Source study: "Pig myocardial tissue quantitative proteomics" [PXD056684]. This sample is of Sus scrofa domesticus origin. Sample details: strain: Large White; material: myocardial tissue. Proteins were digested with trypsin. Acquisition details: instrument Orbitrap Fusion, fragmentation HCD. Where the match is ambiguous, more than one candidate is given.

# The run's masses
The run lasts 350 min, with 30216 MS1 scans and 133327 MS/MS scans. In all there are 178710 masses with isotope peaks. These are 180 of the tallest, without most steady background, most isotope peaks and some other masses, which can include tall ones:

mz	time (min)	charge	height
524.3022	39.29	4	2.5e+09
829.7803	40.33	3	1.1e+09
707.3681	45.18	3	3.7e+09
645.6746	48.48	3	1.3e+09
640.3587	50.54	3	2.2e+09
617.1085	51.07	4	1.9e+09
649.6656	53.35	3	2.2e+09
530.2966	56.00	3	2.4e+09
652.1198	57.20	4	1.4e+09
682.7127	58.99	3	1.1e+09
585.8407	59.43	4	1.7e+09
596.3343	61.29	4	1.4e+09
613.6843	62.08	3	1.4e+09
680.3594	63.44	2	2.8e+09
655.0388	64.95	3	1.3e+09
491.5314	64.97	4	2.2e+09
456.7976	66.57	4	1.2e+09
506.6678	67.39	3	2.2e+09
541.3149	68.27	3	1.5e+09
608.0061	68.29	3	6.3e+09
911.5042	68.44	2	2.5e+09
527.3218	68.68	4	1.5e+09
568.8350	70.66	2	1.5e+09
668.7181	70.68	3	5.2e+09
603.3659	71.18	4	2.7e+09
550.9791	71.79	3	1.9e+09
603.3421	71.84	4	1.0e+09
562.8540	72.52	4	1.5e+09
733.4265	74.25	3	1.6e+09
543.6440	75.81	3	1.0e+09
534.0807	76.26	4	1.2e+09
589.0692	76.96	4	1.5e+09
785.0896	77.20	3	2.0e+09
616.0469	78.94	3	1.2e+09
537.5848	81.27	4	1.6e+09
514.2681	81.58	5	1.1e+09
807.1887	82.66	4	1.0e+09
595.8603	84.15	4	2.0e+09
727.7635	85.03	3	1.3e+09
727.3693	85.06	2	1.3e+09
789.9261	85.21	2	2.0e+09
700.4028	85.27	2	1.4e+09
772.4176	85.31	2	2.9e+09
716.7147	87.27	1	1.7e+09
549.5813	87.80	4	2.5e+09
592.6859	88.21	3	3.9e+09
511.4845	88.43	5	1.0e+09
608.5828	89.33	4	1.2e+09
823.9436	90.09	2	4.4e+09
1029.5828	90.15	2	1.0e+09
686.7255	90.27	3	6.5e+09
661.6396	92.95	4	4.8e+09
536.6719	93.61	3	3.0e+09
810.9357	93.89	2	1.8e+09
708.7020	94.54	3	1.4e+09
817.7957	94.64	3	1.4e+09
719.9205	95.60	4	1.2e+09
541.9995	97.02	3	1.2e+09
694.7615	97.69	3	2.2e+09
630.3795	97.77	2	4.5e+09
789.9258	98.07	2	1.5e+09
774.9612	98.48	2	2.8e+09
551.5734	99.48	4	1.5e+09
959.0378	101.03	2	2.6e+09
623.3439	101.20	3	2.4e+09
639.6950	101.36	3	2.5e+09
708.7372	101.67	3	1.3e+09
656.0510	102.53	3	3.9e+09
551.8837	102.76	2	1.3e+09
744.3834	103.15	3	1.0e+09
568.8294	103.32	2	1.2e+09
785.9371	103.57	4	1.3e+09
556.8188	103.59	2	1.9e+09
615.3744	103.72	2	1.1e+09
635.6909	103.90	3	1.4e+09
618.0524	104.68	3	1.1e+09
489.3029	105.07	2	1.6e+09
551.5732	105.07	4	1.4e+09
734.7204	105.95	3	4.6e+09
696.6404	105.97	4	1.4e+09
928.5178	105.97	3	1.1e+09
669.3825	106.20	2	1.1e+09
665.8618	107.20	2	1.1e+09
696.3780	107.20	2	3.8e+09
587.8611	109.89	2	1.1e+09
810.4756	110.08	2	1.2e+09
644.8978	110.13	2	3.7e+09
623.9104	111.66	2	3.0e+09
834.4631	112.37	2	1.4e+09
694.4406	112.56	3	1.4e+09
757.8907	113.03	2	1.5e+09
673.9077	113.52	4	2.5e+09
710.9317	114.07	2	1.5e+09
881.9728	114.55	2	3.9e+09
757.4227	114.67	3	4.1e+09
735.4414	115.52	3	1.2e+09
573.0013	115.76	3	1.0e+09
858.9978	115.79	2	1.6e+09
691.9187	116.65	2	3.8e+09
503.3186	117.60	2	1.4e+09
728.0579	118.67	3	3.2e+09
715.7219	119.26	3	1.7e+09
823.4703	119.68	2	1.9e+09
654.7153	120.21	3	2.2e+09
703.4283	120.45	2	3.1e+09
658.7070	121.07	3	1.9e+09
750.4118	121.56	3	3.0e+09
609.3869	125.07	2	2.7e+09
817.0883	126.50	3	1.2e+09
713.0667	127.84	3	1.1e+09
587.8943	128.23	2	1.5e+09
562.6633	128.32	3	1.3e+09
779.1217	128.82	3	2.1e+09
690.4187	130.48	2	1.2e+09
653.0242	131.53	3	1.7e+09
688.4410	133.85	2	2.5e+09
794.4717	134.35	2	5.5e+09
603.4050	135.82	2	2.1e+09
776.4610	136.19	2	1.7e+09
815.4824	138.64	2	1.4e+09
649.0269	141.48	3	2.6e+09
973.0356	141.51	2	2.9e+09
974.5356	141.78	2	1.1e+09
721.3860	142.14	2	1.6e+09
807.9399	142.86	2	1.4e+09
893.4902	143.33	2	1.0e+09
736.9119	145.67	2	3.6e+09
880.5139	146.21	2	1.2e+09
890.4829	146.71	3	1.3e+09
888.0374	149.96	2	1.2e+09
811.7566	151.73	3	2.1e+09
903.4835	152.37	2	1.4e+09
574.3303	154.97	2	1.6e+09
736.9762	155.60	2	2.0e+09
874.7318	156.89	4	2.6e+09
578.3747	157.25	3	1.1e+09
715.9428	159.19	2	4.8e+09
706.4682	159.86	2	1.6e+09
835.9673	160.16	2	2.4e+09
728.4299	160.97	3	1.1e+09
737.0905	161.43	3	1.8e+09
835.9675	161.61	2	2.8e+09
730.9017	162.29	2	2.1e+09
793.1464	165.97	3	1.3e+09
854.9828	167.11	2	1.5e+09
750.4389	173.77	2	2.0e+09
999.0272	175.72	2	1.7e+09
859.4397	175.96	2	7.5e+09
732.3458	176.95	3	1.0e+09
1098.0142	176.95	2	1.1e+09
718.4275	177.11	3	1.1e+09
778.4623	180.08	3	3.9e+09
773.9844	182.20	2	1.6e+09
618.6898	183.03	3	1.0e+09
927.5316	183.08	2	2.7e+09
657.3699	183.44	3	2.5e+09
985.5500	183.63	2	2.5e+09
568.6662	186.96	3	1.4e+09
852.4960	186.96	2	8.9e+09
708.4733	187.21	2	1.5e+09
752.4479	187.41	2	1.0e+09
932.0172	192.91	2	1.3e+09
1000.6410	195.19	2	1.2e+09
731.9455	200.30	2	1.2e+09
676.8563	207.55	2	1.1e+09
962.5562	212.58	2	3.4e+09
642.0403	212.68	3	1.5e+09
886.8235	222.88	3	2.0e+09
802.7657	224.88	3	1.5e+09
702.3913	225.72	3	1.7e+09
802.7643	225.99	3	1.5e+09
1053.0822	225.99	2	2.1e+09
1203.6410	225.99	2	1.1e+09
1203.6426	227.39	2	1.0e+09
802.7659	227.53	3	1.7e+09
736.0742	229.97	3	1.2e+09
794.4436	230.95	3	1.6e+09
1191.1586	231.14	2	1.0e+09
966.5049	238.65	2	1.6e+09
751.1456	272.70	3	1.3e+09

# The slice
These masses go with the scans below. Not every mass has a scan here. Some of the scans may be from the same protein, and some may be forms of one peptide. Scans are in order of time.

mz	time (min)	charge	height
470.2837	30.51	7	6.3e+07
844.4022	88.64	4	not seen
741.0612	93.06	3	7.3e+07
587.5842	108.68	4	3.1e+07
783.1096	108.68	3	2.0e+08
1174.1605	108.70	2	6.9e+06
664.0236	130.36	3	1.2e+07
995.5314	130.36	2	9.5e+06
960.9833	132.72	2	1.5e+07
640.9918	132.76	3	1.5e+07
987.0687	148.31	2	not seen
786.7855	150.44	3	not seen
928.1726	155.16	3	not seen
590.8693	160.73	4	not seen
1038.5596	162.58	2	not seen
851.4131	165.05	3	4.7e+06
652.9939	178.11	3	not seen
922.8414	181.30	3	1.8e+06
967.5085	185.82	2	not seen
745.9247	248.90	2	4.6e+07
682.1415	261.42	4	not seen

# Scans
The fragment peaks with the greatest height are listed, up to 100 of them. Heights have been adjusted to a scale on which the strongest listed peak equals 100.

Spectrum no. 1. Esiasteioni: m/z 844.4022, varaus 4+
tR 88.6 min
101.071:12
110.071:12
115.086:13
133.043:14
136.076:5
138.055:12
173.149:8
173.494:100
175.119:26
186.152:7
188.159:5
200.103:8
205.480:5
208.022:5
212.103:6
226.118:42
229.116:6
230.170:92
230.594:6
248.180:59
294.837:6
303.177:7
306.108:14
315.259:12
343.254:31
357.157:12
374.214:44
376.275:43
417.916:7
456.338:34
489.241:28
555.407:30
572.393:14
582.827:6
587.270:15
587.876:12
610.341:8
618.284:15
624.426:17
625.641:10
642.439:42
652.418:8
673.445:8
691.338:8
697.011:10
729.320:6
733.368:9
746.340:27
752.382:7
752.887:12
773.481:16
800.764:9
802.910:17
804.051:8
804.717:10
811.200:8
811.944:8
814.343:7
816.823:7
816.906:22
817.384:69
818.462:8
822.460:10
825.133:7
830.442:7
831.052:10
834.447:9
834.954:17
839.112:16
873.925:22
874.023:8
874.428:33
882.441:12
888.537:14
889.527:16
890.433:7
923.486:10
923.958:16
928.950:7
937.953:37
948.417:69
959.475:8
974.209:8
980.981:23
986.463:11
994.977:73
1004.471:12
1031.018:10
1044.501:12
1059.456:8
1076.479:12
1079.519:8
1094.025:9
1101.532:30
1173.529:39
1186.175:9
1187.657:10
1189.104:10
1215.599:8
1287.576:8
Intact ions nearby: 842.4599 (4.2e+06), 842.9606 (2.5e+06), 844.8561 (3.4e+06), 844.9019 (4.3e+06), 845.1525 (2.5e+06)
Fragment assignments: 230.17 [tag ion] | 994.98 [b15^2] | 948.42 [y8] | 817.38 [y7] | 374.21 [y3] | 226.12 [internal PQ] | 642.44 [b4] | 1173.53 [y10] | 937.95 [b14^2] | 456.34 [b2] | 874.43 [b13^2 13C] | 343.25 [b1] | 1101.53 [b17^2] | 555.41 [b3] | 489.24 [y4] | 746.34 [y6] | 175.12 [y1] | 816.91 [b12^2] | 873.93 [b13^2] | 624.43 [b4-H2O] | 773.48 [b5] | 618.28 [y5] | 587.27 [y10^2] | 133.04 [Imm-C(cam)] | 357.16 [internal PQM] | 1044.50 [b16^2] | 1076.48 [y9] | 752.89 [b11^2 13C] | 315.26 [a1] | 101.07 [Imm-Q] | 986.46 [b15-NH3^2] | 200.10 [internal AQ] | 1287.58 [y11] | 1059.46 [y9-NH3] | 1215.60 [b9-NH3] | 752.38 [b11^2] | 303.18 [y2] | 928.95 [b14-H2O^2] | 729.32 [y6-NH3] | 212.10 [internal NP]
Assignment: (tmt)-LLVSMC(cam)QGNRDENQNVNPQMAQEDAQR (confident, 99%)
Source protein: Annexin (ANXA7, A0A8D1H0T0)

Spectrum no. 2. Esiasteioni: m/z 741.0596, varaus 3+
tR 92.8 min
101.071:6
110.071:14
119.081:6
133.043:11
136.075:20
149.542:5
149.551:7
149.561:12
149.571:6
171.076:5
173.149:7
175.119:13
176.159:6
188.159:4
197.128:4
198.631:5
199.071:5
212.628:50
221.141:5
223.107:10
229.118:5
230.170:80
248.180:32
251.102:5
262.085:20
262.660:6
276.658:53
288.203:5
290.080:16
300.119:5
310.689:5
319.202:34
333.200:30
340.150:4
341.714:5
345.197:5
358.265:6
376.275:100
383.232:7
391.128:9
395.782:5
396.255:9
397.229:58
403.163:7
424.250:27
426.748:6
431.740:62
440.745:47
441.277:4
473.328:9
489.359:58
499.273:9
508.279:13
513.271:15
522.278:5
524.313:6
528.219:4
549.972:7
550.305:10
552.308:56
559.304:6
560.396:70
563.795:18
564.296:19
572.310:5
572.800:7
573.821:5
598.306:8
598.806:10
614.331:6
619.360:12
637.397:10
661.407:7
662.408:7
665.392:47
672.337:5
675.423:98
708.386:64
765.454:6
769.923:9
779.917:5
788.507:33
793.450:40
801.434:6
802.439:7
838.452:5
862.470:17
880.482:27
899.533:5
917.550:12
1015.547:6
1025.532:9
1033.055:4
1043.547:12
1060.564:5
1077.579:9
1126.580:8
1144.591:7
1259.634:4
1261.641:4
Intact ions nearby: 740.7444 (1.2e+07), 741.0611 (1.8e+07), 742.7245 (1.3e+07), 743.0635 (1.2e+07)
Fragment assignments: -
Assignment: unidentified

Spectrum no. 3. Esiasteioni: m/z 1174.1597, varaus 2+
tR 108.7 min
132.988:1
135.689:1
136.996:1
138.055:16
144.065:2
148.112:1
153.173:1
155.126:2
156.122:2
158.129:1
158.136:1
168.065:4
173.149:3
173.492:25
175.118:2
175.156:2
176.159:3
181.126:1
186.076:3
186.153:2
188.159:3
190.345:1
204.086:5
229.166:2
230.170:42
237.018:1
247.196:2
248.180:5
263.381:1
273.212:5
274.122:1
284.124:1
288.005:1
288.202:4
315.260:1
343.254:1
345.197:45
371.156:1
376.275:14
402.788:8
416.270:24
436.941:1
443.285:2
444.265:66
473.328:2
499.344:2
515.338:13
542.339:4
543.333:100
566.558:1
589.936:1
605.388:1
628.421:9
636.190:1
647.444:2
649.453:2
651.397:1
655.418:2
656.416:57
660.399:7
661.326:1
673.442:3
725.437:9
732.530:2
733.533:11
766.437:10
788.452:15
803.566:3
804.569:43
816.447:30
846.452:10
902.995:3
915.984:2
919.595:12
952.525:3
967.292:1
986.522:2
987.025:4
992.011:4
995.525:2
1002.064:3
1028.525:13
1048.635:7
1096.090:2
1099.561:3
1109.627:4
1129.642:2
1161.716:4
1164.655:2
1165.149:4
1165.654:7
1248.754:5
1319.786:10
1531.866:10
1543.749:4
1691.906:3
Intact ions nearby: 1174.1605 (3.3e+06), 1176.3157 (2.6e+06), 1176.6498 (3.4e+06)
Fragment assignments: 543.33 [b3] | 444.27 [b2] | 656.42 [b4] | 345.20 [b1] | 804.57 [y3] | 230.17 [tag ion] | 816.45 [b5] | 416.27 [a2] | 788.45 [a5] | 376.28 [y1] | 515.34 [a3] | 1028.53 [b7] | 919.60 [y4] | 733.53 [y2] | 766.44 [y10^2] | 1531.87 [y10] | 846.45 [y11^2] | 1319.79 [y8] | 628.42 [a4] | 1165.65 [prec-NH3^2] | 1048.64 [y5] | 660.40 [y8^2] | 1248.75 [y7] | 1543.75 [b12] | 1161.72 [y6] | 987.03 [b14^2 13C] | 1165.15 [prec-H2O^2] | 952.53 [y13^2] | 1002.06 [y14^2] | 1099.56 [b8] | 1691.91 [y11] | 903.00 [y12^2] | 986.52 [b14^2] | 651.40 [y8-H2O^2] | 284.12 [internal PDA] | 274.12 [internal IC(cam)] | 371.16 [internal PDAS]
Assignment: (tmt)-DVVIC(cam)PDASLEDAK(tmt)K(tmt) (confident, 99%)
Source protein: Parkinson disease protein 7 homolog (PARK7, Q0R678)

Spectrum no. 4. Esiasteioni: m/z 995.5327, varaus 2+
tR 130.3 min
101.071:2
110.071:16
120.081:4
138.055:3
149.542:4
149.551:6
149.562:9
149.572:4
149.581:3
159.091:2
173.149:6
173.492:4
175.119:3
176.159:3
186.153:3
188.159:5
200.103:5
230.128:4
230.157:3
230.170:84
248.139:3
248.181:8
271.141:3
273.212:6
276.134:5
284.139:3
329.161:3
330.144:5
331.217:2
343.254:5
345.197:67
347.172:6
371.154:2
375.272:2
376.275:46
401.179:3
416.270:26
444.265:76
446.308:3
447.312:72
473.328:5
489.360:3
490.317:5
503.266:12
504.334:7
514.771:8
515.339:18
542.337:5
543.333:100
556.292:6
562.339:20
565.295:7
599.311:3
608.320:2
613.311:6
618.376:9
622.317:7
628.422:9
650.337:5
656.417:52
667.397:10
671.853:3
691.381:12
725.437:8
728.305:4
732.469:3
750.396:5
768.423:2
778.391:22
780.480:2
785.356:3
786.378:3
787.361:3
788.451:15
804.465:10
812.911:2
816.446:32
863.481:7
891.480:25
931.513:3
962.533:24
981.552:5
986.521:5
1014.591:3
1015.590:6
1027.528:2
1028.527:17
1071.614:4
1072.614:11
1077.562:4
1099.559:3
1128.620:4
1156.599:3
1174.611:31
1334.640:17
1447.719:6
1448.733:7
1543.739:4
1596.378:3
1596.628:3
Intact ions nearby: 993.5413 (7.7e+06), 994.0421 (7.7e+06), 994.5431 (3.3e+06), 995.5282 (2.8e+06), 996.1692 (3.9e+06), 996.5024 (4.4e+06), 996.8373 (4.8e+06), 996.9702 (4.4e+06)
Compared with scan 3, this peptide measures about 357.25 Da lighter. Shared peaks include scan 3's b2, b3, b4, b5, b7, b8, b12 and y1. Moved by the same mass: scan 3's y3 to 447.31 (y2 here), y4 to 562.34 (y3 here), y5 to 691.38 (y4 here), y6 to 804.47 (y5 here), y8 to 962.53 (y7 here).
Fragment assignments: 543.33 [b3] | 230.17 [tag ion] | 444.27 [b2] | 447.31 [y2] | 345.20 [b1] | 656.42 [b4] | 376.28 [y1] | 816.45 [b5] | 1174.61 [y9] | 416.27 [a2] | 962.53 [y7] | 562.34 [y3] | 515.34 [a3] | 1028.53 [b7] | 1334.64 [y10] | 788.45 [a5] | 691.38 [y4] | 804.47 [y5] | 628.42 [a4] | 1448.73 [y11 13C] | 1447.72 [y11] | 986.52 [prec-H2O^2] | 1077.56 [y8] | 1543.74 [b12] | 1099.56 [b8] | 1156.60 [y9-H2O] | 371.15 [internal PDAS]
Assignment: (tmt)-DVVIC(cam)PDASLEDAK(tmt) (confident, 99%)
Source protein: Parkinson disease protein 7 homolog (PARK7, Q0R678)

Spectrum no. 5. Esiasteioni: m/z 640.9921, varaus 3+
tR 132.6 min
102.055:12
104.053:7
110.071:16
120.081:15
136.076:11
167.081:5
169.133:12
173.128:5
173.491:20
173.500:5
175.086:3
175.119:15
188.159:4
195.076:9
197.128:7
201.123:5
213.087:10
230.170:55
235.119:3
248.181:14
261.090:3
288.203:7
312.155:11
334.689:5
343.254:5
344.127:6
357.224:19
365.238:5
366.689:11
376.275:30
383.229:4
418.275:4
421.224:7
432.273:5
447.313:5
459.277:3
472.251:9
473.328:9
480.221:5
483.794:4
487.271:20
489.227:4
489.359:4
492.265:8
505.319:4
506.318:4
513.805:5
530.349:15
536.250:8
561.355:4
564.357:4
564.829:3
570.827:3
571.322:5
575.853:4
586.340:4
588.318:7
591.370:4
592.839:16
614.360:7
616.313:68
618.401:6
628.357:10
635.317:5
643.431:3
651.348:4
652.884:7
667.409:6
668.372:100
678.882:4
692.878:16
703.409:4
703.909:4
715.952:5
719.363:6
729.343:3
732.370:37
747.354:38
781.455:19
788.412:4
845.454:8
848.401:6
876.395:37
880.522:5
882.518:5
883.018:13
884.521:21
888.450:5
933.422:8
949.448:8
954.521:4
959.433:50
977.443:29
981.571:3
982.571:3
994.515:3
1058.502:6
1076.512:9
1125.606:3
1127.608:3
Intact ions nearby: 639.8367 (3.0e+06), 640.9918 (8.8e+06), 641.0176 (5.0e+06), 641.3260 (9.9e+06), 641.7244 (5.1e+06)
Fragment assignments: 668.37 [y6-CH4SO] | 616.31 [b4] | 230.17 [tag ion] | 959.43 [b7-H2O] | 747.35 [b5] | 876.40 [b6] | 732.37 [y6] | 977.44 [b7] | 487.27 [b3] | 357.22 [y3-CH4SO] | 781.46 [y7-CH4SO] | 175.12 [y1] | 102.06 [Imm-E] | 366.69 [y6^2] | 312.16 [internal PVD] | 1076.51 [b8] | 472.25 [y4-CH4SO] | 845.45 [y7] | 949.45 [a7] | 536.25 [y4] | 421.22 [y3] | 588.32 [a4] | 104.05 [Imm-M] | 1058.50 [b8-H2O] | 719.36 [a5] | 848.40 [a6] | 880.52 [y8-CH4SO] | 334.69 [y6-CH4SO^2] | 635.32 [y5] | 571.32 [y5-CH4SO] | 982.57 [y9-CH4SO 13C] | 981.57 [y9-CH4SO] | 459.28 [a3] | 729.34 [b5-H2O]
Assignment: (tmt)-GAEEMETVIPVDVM(ox)R (confident, 99%)
Source protein: Parkinson disease protein 7 homolog (PARK7, Q0R678)

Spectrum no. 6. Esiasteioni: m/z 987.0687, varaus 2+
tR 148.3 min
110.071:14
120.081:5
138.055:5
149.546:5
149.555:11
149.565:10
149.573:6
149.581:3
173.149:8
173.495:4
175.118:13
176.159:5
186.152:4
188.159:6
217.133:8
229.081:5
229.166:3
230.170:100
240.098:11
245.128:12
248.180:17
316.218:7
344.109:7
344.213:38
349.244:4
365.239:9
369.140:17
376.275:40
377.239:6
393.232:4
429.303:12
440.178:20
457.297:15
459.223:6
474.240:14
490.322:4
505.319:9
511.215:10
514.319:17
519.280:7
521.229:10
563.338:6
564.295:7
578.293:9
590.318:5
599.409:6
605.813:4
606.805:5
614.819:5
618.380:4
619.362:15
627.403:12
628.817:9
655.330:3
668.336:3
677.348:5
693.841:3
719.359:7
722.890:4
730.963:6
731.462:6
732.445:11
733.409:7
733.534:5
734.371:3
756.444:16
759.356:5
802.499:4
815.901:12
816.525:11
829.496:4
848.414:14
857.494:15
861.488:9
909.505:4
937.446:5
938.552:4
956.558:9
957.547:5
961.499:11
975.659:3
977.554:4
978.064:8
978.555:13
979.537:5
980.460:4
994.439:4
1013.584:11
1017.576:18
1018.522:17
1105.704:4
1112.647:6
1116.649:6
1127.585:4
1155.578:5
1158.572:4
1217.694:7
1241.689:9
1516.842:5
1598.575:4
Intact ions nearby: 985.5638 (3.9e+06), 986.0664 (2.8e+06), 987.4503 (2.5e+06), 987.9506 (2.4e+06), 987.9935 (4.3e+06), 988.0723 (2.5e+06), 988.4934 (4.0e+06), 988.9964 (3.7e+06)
Fragment assignments: 230.17 [tag ion] | 376.28 [y1] | 344.21 [b1] | 1017.58 [y7] | 514.32 [b3] | 756.44 [b5] | 457.30 [b2] | 619.36 [y3] | 857.49 [b6] | 978.56 [prec-NH3^2] | 627.40 [b4] | 429.30 [a2] | 1013.58 [b8] | 732.45 [y4] | 956.56 [b7] | 1241.69 [b10] | 505.32 [y2] | 861.49 [y5] | 978.06 [prec-H2O^2] | 1217.69 [y9] | 316.22 [a1] | 599.41 [a4] | 1112.65 [b9] | 1116.65 [y8] | 1516.84 [y12] | 938.55 [b7-H2O] | 829.50 [a6]
Assignment: (tmt)-NIGLETVGVEINEK(tmt) (confident, 99%)
Source protein: Thioredoxin reductase 1, cytoplasmic (A0A8D0MNU5)
Further peaks fit a co-eluting peptide: (tmt)-SMAASGNLGHTPFVDEL, charge 2, m/z 987.99; its peaks: 519.28 [b3] | 590.32 [b4] | 677.35 [b5] | 719.36 [y6] | 734.37 [b6] | 848.41 [b7] | 961.50 [b8] | 1018.52 [b9] | 1155.58 [b10]

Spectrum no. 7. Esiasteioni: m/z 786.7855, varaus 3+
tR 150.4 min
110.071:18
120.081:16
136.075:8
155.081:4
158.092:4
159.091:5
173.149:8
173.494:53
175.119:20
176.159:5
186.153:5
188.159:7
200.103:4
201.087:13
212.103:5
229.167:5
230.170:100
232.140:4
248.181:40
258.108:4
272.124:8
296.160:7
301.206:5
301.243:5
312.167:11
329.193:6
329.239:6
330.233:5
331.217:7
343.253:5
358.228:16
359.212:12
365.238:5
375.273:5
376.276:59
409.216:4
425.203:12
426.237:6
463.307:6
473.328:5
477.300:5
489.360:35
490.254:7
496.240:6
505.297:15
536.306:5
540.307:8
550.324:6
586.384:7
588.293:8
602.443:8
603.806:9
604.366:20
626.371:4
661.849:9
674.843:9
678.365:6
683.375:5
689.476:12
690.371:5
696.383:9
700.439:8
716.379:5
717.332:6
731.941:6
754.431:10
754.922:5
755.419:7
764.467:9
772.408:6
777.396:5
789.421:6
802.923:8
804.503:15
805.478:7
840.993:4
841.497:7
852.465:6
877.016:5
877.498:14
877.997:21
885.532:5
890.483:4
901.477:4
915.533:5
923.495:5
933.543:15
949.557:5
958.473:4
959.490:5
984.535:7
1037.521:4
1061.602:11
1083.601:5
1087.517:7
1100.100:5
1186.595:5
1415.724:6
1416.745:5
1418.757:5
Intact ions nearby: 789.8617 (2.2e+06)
Fragment assignments: 230.17 [tag ion] | 878.00 [y14^2 13C] | 175.12 [y1] | 604.37 [b3] | 120.08 [Imm-F] | 358.23 [b1] | 505.30 [b2] | 877.50 [y14^2] | 312.17 [y3-NH3] | 764.47 [b9^2] | 700.44 [b8^2] | 588.29 [y6] | 586.38 [b6^2] | 1087.52 [y10] | 329.19 [y3] | 717.33 [y7] | 477.30 [a2] | 1186.60 [y11] | 885.53 [b11^2] | 877.02 [b11-NH3^2] | 330.23 [a1] | 949.56 [b13^2] | 1083.60 [b16-NH3^2] | 158.09 [y1-NH3] | 232.14 [y2] | 958.47 [y9] | 258.11 [internal EAG]
Assignment: (tmt)-QFVPIK(tmt)VEQIEAGMPGR at M+1 (confident, 99%)
Source protein: Thioredoxin reductase 1, cytoplasmic (A0A8D0MNU5)

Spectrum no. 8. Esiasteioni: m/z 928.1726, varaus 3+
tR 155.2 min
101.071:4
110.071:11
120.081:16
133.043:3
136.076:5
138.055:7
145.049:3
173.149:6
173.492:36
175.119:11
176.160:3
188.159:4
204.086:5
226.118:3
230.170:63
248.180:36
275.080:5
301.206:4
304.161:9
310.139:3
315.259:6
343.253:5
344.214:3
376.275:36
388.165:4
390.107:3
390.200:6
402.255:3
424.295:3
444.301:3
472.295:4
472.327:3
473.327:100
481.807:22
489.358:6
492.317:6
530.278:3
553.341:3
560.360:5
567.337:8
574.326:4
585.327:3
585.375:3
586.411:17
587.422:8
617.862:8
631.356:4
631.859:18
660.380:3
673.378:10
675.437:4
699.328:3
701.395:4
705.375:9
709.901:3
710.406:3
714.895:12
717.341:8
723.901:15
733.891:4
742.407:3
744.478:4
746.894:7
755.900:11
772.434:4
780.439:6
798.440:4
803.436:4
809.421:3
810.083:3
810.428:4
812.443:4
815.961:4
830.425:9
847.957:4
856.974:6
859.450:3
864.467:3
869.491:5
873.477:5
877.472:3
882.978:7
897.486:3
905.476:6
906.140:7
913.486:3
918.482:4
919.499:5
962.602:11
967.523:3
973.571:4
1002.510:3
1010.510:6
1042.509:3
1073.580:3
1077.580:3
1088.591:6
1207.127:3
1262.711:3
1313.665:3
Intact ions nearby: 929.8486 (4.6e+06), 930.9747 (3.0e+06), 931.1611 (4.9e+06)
Fragment assignments: 473.33 [y2] | 230.17 [tag ion] | 376.28 [y1] | 481.81 [b4^2] | 631.86 [b7^2] | 586.41 [y3] | 120.08 [Imm-F] | 755.90 [b9^2] | 962.60 [b4] | 705.38 [b8^2] | 587.42 [b1] | 567.34 [b6^2] | 746.89 [b9-H2O^2] | 905.48 [b12^2] | 1088.59 [y7] | 973.57 [y6] | 812.44 [b10^2] | 847.96 [b11^2] | 803.44 [b10-H2O^2] | 388.17 [internal C(cam)NL] | 133.04 [Imm-C(cam)] | 1262.71 [b7] | 390.11 [internal DC(cam)N] | 424.30 [b3^2] | 1042.51 [b14^2]
Assignment: (tmt)-K(tmt)FLDGNEM(ox)TLADC(cam)NLLPK(tmt) (confident, 99%)
Source protein: Chloride intracellular channel protein (CLIC4, A0A0B8RZN4)

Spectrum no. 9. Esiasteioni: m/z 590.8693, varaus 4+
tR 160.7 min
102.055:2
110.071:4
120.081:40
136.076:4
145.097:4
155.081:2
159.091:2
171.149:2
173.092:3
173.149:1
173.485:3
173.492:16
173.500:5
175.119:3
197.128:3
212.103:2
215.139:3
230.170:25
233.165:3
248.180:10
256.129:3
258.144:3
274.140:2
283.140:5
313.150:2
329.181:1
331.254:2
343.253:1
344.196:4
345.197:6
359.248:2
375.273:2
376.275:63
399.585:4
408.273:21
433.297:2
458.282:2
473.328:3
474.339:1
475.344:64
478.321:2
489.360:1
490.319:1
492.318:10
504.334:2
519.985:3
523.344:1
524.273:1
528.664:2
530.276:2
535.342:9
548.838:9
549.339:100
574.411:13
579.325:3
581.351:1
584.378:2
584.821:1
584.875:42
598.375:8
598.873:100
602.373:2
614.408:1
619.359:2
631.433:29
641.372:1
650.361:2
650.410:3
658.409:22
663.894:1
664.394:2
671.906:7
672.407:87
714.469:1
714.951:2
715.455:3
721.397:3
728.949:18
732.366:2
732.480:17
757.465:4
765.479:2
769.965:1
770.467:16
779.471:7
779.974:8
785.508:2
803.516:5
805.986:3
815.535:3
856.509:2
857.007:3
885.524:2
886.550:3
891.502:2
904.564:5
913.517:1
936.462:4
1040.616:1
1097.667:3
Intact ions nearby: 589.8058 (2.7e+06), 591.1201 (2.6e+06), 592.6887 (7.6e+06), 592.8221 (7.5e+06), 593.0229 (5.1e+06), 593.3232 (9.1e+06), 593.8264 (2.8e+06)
Fragment assignments: 549.34 [b6^2] | 598.87 [b7^2] | 672.41 [b8^2] | 475.34 [y2] | 376.28 [y1] | 120.08 [Imm-F] | 631.43 [y4] | 230.17 [tag ion] | 408.27 [b3^2] | 728.95 [b9^2] | 732.48 [y5] | 770.47 [b10-H2O^2] | 574.41 [y3] | 492.32 [b5^2] | 779.97 [b10^2 13C] | 779.47 [b10^2] | 345.20 [b1] | 904.56 [y7] | 283.14 [internal PAN] | 803.52 [y6] | 145.10 [internal TA-CO] | 256.13 [internal TAT-H2O] | 886.55 [y7-H2O] | 197.13 [internal IT-H2O] | 173.09 [internal TA] | 815.54 [b3] | 215.14 [internal IT] | 1097.67 [b6] | 857.01 [b12-NH3^2] | 715.46 [y5-NH3] | 258.14 [internal TGV] | 805.99 [b11-H2O^2] | 155.08 [internal TA-H2O] | 785.51 [y6-H2O] | 856.51 [b12-H2O^2] | 458.28 [b2] | 359.25 [y1-NH3] | 274.14 [internal TAT] | 664.39 [b8-NH3^2 13C] | 714.47 [y5-H2O] | 614.41 [y4-NH3] | 663.89 [b8-NH3^2] | 329.18 [internal ATGV]
Assignment: (tmt)-DIK(tmt)PANVFITATGVVK(tmt) (confident, 99%)
Source protein: NEK6-subfamily protein kinase (NEK7, A0A8D1FEZ9)

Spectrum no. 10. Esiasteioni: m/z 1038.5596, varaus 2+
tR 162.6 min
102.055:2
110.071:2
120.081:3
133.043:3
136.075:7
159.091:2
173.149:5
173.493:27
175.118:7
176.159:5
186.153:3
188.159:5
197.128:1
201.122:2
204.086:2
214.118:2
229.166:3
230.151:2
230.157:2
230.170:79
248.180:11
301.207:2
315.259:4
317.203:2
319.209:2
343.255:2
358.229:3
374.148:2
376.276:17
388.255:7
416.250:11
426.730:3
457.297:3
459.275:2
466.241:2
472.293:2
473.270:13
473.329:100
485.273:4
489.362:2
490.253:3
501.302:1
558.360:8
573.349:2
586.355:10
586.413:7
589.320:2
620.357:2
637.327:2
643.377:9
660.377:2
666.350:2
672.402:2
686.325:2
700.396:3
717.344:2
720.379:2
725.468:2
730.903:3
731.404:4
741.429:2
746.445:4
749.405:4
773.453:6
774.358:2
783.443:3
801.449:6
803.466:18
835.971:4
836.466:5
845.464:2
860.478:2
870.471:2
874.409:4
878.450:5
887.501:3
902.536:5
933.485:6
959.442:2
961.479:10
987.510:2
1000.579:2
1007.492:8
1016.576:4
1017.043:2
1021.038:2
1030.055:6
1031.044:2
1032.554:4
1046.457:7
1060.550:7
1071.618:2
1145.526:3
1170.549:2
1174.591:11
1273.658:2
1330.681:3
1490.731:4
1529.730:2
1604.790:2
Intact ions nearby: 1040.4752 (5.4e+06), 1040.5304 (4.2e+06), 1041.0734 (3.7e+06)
Fragment assignments: 473.33 [y2] | 230.17 [tag ion] | 803.47 [y5] | 376.28 [y1] | 473.27 [b2] | 1174.59 [b9] | 416.25 [b1] | 961.48 [b7] | 586.36 [b3] | 643.38 [b4] | 558.36 [a3] | 586.41 [y3] | 1060.55 [b8] | 388.26 [a1] | 1030.06 [prec-NH3^2] | 933.49 [a7] | 773.45 [a6] | 801.45 [b6] | 902.54 [y6] | 1016.58 [y7] | 1032.55 [a8] | 746.45 [y4] | 1330.68 [b11] | 133.04 [Imm-C(cam)] | 700.40 [b5] | 783.44 [b6-H2O] | 1273.66 [b10] | 374.15 [internal C(cam)VN] | 159.09 [Imm-W] | 672.40 [a5] | 214.12 [internal VN]
Assignment: (tmt)-WGLGGTC(cam)VNVGC(cam)IPK(tmt) (confident, 99%)
Source protein: Thioredoxin reductase 1, cytoplasmic (A0A8D0MNU5)

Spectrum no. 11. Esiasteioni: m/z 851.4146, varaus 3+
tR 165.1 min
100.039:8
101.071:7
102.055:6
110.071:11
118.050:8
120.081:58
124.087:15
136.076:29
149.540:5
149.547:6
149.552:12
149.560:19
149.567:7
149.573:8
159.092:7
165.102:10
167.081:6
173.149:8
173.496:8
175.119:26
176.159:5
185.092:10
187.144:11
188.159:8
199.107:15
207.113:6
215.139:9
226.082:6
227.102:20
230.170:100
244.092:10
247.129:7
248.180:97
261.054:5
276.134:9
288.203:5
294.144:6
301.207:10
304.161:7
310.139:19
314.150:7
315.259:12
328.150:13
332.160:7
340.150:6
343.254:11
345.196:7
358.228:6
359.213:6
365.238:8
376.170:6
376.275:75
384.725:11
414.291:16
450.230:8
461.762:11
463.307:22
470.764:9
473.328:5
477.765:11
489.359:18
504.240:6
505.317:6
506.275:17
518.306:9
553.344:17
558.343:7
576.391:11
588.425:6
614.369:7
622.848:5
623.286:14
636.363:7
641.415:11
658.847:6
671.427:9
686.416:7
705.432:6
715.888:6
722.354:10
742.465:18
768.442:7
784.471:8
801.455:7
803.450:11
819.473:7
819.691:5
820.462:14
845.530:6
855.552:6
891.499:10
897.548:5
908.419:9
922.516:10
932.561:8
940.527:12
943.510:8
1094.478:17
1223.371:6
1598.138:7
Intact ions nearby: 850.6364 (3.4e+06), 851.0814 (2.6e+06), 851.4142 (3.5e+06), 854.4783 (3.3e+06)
Fragment assignments: -
Assignment: unassigned

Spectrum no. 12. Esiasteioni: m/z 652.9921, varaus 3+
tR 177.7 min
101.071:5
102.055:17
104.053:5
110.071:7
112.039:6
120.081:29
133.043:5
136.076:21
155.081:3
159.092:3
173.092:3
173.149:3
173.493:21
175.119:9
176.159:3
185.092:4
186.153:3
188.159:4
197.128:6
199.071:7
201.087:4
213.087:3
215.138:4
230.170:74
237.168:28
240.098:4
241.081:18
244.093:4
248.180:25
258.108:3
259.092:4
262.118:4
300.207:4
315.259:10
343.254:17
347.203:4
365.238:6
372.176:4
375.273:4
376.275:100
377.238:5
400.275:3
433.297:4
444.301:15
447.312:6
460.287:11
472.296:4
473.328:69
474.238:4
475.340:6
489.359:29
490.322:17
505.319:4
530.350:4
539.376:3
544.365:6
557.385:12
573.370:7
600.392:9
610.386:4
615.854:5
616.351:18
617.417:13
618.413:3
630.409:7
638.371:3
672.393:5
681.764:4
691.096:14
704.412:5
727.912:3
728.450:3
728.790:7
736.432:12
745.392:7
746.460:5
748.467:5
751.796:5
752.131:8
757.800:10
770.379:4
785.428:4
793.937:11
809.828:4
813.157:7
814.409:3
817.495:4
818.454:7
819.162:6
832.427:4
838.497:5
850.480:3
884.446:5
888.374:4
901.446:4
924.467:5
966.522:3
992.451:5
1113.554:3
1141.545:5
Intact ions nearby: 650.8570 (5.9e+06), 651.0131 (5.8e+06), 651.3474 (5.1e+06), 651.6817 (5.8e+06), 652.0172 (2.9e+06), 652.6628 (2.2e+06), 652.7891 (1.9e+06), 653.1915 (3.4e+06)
Fragment assignments: 230.17 [tag ion] | 473.33 [a3] | 120.08 [Imm-F] | 616.35 [b4] | 102.06 [Imm-E] | 343.25 [b1] | 460.29 [y4] | 315.26 [a1] | 175.12 [y1] | 745.39 [b5] | 818.45 [y7] | 573.37 [y5] | 133.04 [Imm-C(cam)] | 704.41 [y6] | 104.05 [Imm-M] | 992.45 [b7] | 832.43 [b6] | 347.20 [y3] | 400.28 [b2] | 814.41 [b6-H2O]
Assignment: (tmt)-LGTDESC(cam)FNMILATR (probable, 90%)
Source protein: Annexin (ANXA7, A0A8D1H0T0)

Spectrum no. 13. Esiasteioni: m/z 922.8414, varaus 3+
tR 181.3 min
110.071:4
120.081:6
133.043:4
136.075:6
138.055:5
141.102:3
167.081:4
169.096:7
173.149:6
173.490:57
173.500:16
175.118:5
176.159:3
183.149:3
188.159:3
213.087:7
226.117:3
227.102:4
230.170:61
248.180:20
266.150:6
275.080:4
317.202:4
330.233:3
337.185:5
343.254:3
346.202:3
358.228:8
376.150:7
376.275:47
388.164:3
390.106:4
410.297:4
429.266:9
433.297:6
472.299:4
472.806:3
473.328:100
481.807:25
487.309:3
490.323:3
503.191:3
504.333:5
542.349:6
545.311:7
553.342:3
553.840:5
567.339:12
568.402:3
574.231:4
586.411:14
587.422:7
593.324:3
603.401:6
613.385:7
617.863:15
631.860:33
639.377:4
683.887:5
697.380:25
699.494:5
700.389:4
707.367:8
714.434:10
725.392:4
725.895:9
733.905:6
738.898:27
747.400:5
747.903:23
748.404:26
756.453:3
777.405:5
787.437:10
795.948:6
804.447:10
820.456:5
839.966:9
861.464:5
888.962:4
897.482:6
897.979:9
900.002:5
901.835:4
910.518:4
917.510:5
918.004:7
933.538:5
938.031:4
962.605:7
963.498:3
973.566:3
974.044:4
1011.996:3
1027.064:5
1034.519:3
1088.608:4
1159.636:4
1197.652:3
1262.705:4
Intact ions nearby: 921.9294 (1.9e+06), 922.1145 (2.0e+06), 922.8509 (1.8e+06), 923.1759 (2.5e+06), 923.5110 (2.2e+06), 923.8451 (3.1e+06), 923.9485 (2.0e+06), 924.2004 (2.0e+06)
Against scan 8, this peptide measures about 15.99 Da lighter. Shared peaks include scan 8's b4^2, b6^2, b7, b7^2, y1, y2, y3 and y6. Shifted by that mass, divided by the ion's charge: that scan's b8^2 to 697.38, b9^2 to 747.90, b10^2 to 804.45, b11^2 to 839.97, b12^2 to 897.48.
Fragment assignments: 473.33 [y2] | 230.17 [tag ion] | 376.28 [y1] | 631.86 [b7^2] | 738.90 [b9-H2O^2] | 748.40 [b9^2 13C] | 481.81 [b4^2] | 697.38 [b8^2] | 747.90 [b9^2] | 586.41 [y3] | 567.34 [b6^2] | 804.45 [b10^2] | 839.97 [b11^2] | 897.98 [b12^2 13C] | 587.42 [b1] | 962.61 [b4] | 897.48 [b12^2] | 120.08 [Imm-F] | 699.49 [y4] | 888.96 [b12-NH3^2] | 1262.71 [b7] | 1159.64 [y8] | 275.08 [internal C(cam)N] | 390.11 [internal DC(cam)N] | 133.04 [Imm-C(cam)] | 388.16 [internal C(cam)NL] | 472.81 [b4-H2O^2] | 973.57 [y6] | 503.19 [internal DC(cam)NL] | 568.40 [y3-H2O] | 1034.52 [b14^2]
Assignment: (tmt)-K(tmt)FLDGNEMTLADC(cam)NLLPK(tmt) (confident, 99%)
Source protein: Chloride intracellular channel protein (CLIC4, A0A0B8RZN4)

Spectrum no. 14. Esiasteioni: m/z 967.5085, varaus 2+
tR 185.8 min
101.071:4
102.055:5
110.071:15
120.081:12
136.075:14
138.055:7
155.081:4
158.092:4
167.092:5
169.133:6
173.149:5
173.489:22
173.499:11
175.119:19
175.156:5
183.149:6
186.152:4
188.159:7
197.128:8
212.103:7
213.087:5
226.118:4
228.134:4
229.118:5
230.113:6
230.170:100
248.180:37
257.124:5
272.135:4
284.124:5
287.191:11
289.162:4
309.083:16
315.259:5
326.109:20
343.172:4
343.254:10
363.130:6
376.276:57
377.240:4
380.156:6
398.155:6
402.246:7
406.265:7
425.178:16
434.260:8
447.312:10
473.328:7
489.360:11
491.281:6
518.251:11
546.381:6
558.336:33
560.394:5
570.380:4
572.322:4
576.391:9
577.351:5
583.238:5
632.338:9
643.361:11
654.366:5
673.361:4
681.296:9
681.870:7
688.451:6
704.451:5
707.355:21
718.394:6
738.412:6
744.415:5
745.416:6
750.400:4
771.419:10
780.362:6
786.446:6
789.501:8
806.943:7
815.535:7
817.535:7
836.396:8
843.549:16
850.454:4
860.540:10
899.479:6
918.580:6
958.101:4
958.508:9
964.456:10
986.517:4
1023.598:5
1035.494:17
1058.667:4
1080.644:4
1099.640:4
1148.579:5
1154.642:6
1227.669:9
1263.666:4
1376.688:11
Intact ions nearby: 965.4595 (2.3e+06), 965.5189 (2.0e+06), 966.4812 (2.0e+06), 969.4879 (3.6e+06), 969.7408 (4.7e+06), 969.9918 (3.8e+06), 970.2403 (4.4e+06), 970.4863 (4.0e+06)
Fragment assignments: 230.17 [tag ion] | 558.34 [y5] | 707.36 [b5] | 175.12 [y1] | 1035.49 [b8] | 120.08 [Imm-F] | 1376.69 [b11] | 287.19 [b1] | 964.46 [b7] | 1227.67 [y11] | 958.51 [prec-H2O^2] | 434.26 [b2] | 836.40 [b6] | 406.27 [a2] | 491.28 [b3] | 786.45 [y7] | 102.06 [Imm-E] | 1148.58 [b9] | 343.17 [y3-NH3] | 673.36 [y6] | 158.09 [y1-NH3] | 101.07 [Imm-Q] | 272.14 [y2-NH3] | 289.16 [y2]
Assignment: (tmt)-GFGTDEQAIIDVVANR (confident, 99%)
Source protein: Annexin (ANXA7, A0A8D1H0T0)

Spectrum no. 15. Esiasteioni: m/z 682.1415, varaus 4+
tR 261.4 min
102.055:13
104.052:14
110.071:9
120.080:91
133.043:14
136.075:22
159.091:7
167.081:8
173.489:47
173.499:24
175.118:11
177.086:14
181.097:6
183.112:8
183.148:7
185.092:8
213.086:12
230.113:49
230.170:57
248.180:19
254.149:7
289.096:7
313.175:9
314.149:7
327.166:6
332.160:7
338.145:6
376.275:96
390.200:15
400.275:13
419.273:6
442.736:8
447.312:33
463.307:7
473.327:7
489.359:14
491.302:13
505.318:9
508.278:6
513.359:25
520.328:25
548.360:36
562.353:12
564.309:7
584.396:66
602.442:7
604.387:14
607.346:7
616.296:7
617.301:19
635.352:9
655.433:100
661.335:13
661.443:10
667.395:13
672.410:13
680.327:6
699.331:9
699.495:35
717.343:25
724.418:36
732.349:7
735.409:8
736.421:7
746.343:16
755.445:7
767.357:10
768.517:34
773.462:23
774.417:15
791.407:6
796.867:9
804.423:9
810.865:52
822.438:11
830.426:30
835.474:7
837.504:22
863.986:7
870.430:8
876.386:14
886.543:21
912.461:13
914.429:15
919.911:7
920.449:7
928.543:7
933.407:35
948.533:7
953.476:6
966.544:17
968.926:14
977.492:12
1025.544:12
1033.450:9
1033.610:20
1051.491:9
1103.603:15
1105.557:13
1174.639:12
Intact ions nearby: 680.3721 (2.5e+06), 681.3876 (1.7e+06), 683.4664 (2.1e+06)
Fragment assignments: 655.43 [b5] | 376.28 [y1] | 120.08 [Imm-F] | 584.40 [b4] | 230.17 [tag ion] | 724.42 [y5] | 768.52 [b6] | 520.33 [y3] | 513.36 [b3] | 837.50 [y6] | 966.54 [y7] | 1103.60 [y8] | 133.04 [Imm-C(cam)] | 102.06 [Imm-E] | 400.28 [b2] | 667.40 [y4] | 1174.64 [y9] | 110.07 [Imm-H] | 463.31 [y2] | 835.47 [y14^2] | 863.99 [y15^2] | 928.54 [b7] | 948.53 [y7-H2O] | 736.42 [y12^2] | 289.10 [internal C(cam)AG] | 338.15 [internal AHE] | 327.17 [internal AGPT]
Assignment: (tmt)-GLIAAIC(cam)AGPTALLAHEIGFGSK(tmt) (confident, 99%)
Source protein: Parkinson disease protein 7 homolog (PARK7, Q0R678)

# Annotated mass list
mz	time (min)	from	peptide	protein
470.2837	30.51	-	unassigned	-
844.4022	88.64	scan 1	(tmt)-LLVSMC(cam)QGNRDENQNVNPQMAQEDAQR	ANXA7
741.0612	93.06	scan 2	unassigned	-
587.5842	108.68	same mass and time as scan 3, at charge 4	(tmt)-DVVIC(cam)PDASLEDAK(tmt)K(tmt)	PARK7
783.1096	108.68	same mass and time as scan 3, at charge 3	(tmt)-DVVIC(cam)PDASLEDAK(tmt)K(tmt)	PARK7
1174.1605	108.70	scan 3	(tmt)-DVVIC(cam)PDASLEDAK(tmt)K(tmt)	PARK7
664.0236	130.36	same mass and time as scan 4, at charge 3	(tmt)-DVVIC(cam)PDASLEDAK(tmt)	PARK7
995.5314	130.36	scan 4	(tmt)-DVVIC(cam)PDASLEDAK(tmt)	PARK7
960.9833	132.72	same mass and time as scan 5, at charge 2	(tmt)-GAEEMETVIPVDVM(ox)R	PARK7
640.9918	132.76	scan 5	(tmt)-GAEEMETVIPVDVM(ox)R	PARK7
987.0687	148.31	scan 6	(tmt)-NIGLETVGVEINEK(tmt)	Thioredoxin reductase 1, cytoplasmic (A0A8D0MNU5)
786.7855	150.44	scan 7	(tmt)-QFVPIK(tmt)VEQIEAGMPGR at M+1	Thioredoxin reductase 1, cytoplasmic (A0A8D0MNU5)
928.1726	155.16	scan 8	(tmt)-K(tmt)FLDGNEM(ox)TLADC(cam)NLLPK(tmt)	CLIC4
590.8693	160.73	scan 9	(tmt)-DIK(tmt)PANVFITATGVVK(tmt)	NEK7
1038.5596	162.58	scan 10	(tmt)-WGLGGTC(cam)VNVGC(cam)IPK(tmt)	Thioredoxin reductase 1, cytoplasmic (A0A8D0MNU5)
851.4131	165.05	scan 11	unassigned	-
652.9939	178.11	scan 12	(tmt)-LGTDESC(cam)FNMILATR	ANXA7
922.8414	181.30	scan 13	(tmt)-K(tmt)FLDGNEMTLADC(cam)NLLPK(tmt)	CLIC4
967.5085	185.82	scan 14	(tmt)-GFGTDEQAIIDVVANR	ANXA7
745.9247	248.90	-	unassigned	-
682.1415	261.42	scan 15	(tmt)-GLIAAIC(cam)AGPTALLAHEIGFGSK(tmt)	PARK7

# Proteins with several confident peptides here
- Scans 1, 12 and 14: 3 peptides of Annexin (ANXA7, A0A8D1H0T0). These scans cover residues 278-293, 400-426 and 435-449 of its 566 residues.
- Scans 3, 4, 5 and 15: 4 peptides of Parkinson disease protein 7 homolog (PARK7, Q0R678). These scans cover residues 13-27, 49-63 and 100-122 of its 189 residues.
- Scans 6, 7 and 10: 3 peptides of Thioredoxin reductase 1, cytoplasmic (A0A8D0MNU5). These scans cover residues 200-214, 397-413 and 446-459 of its 645 residues.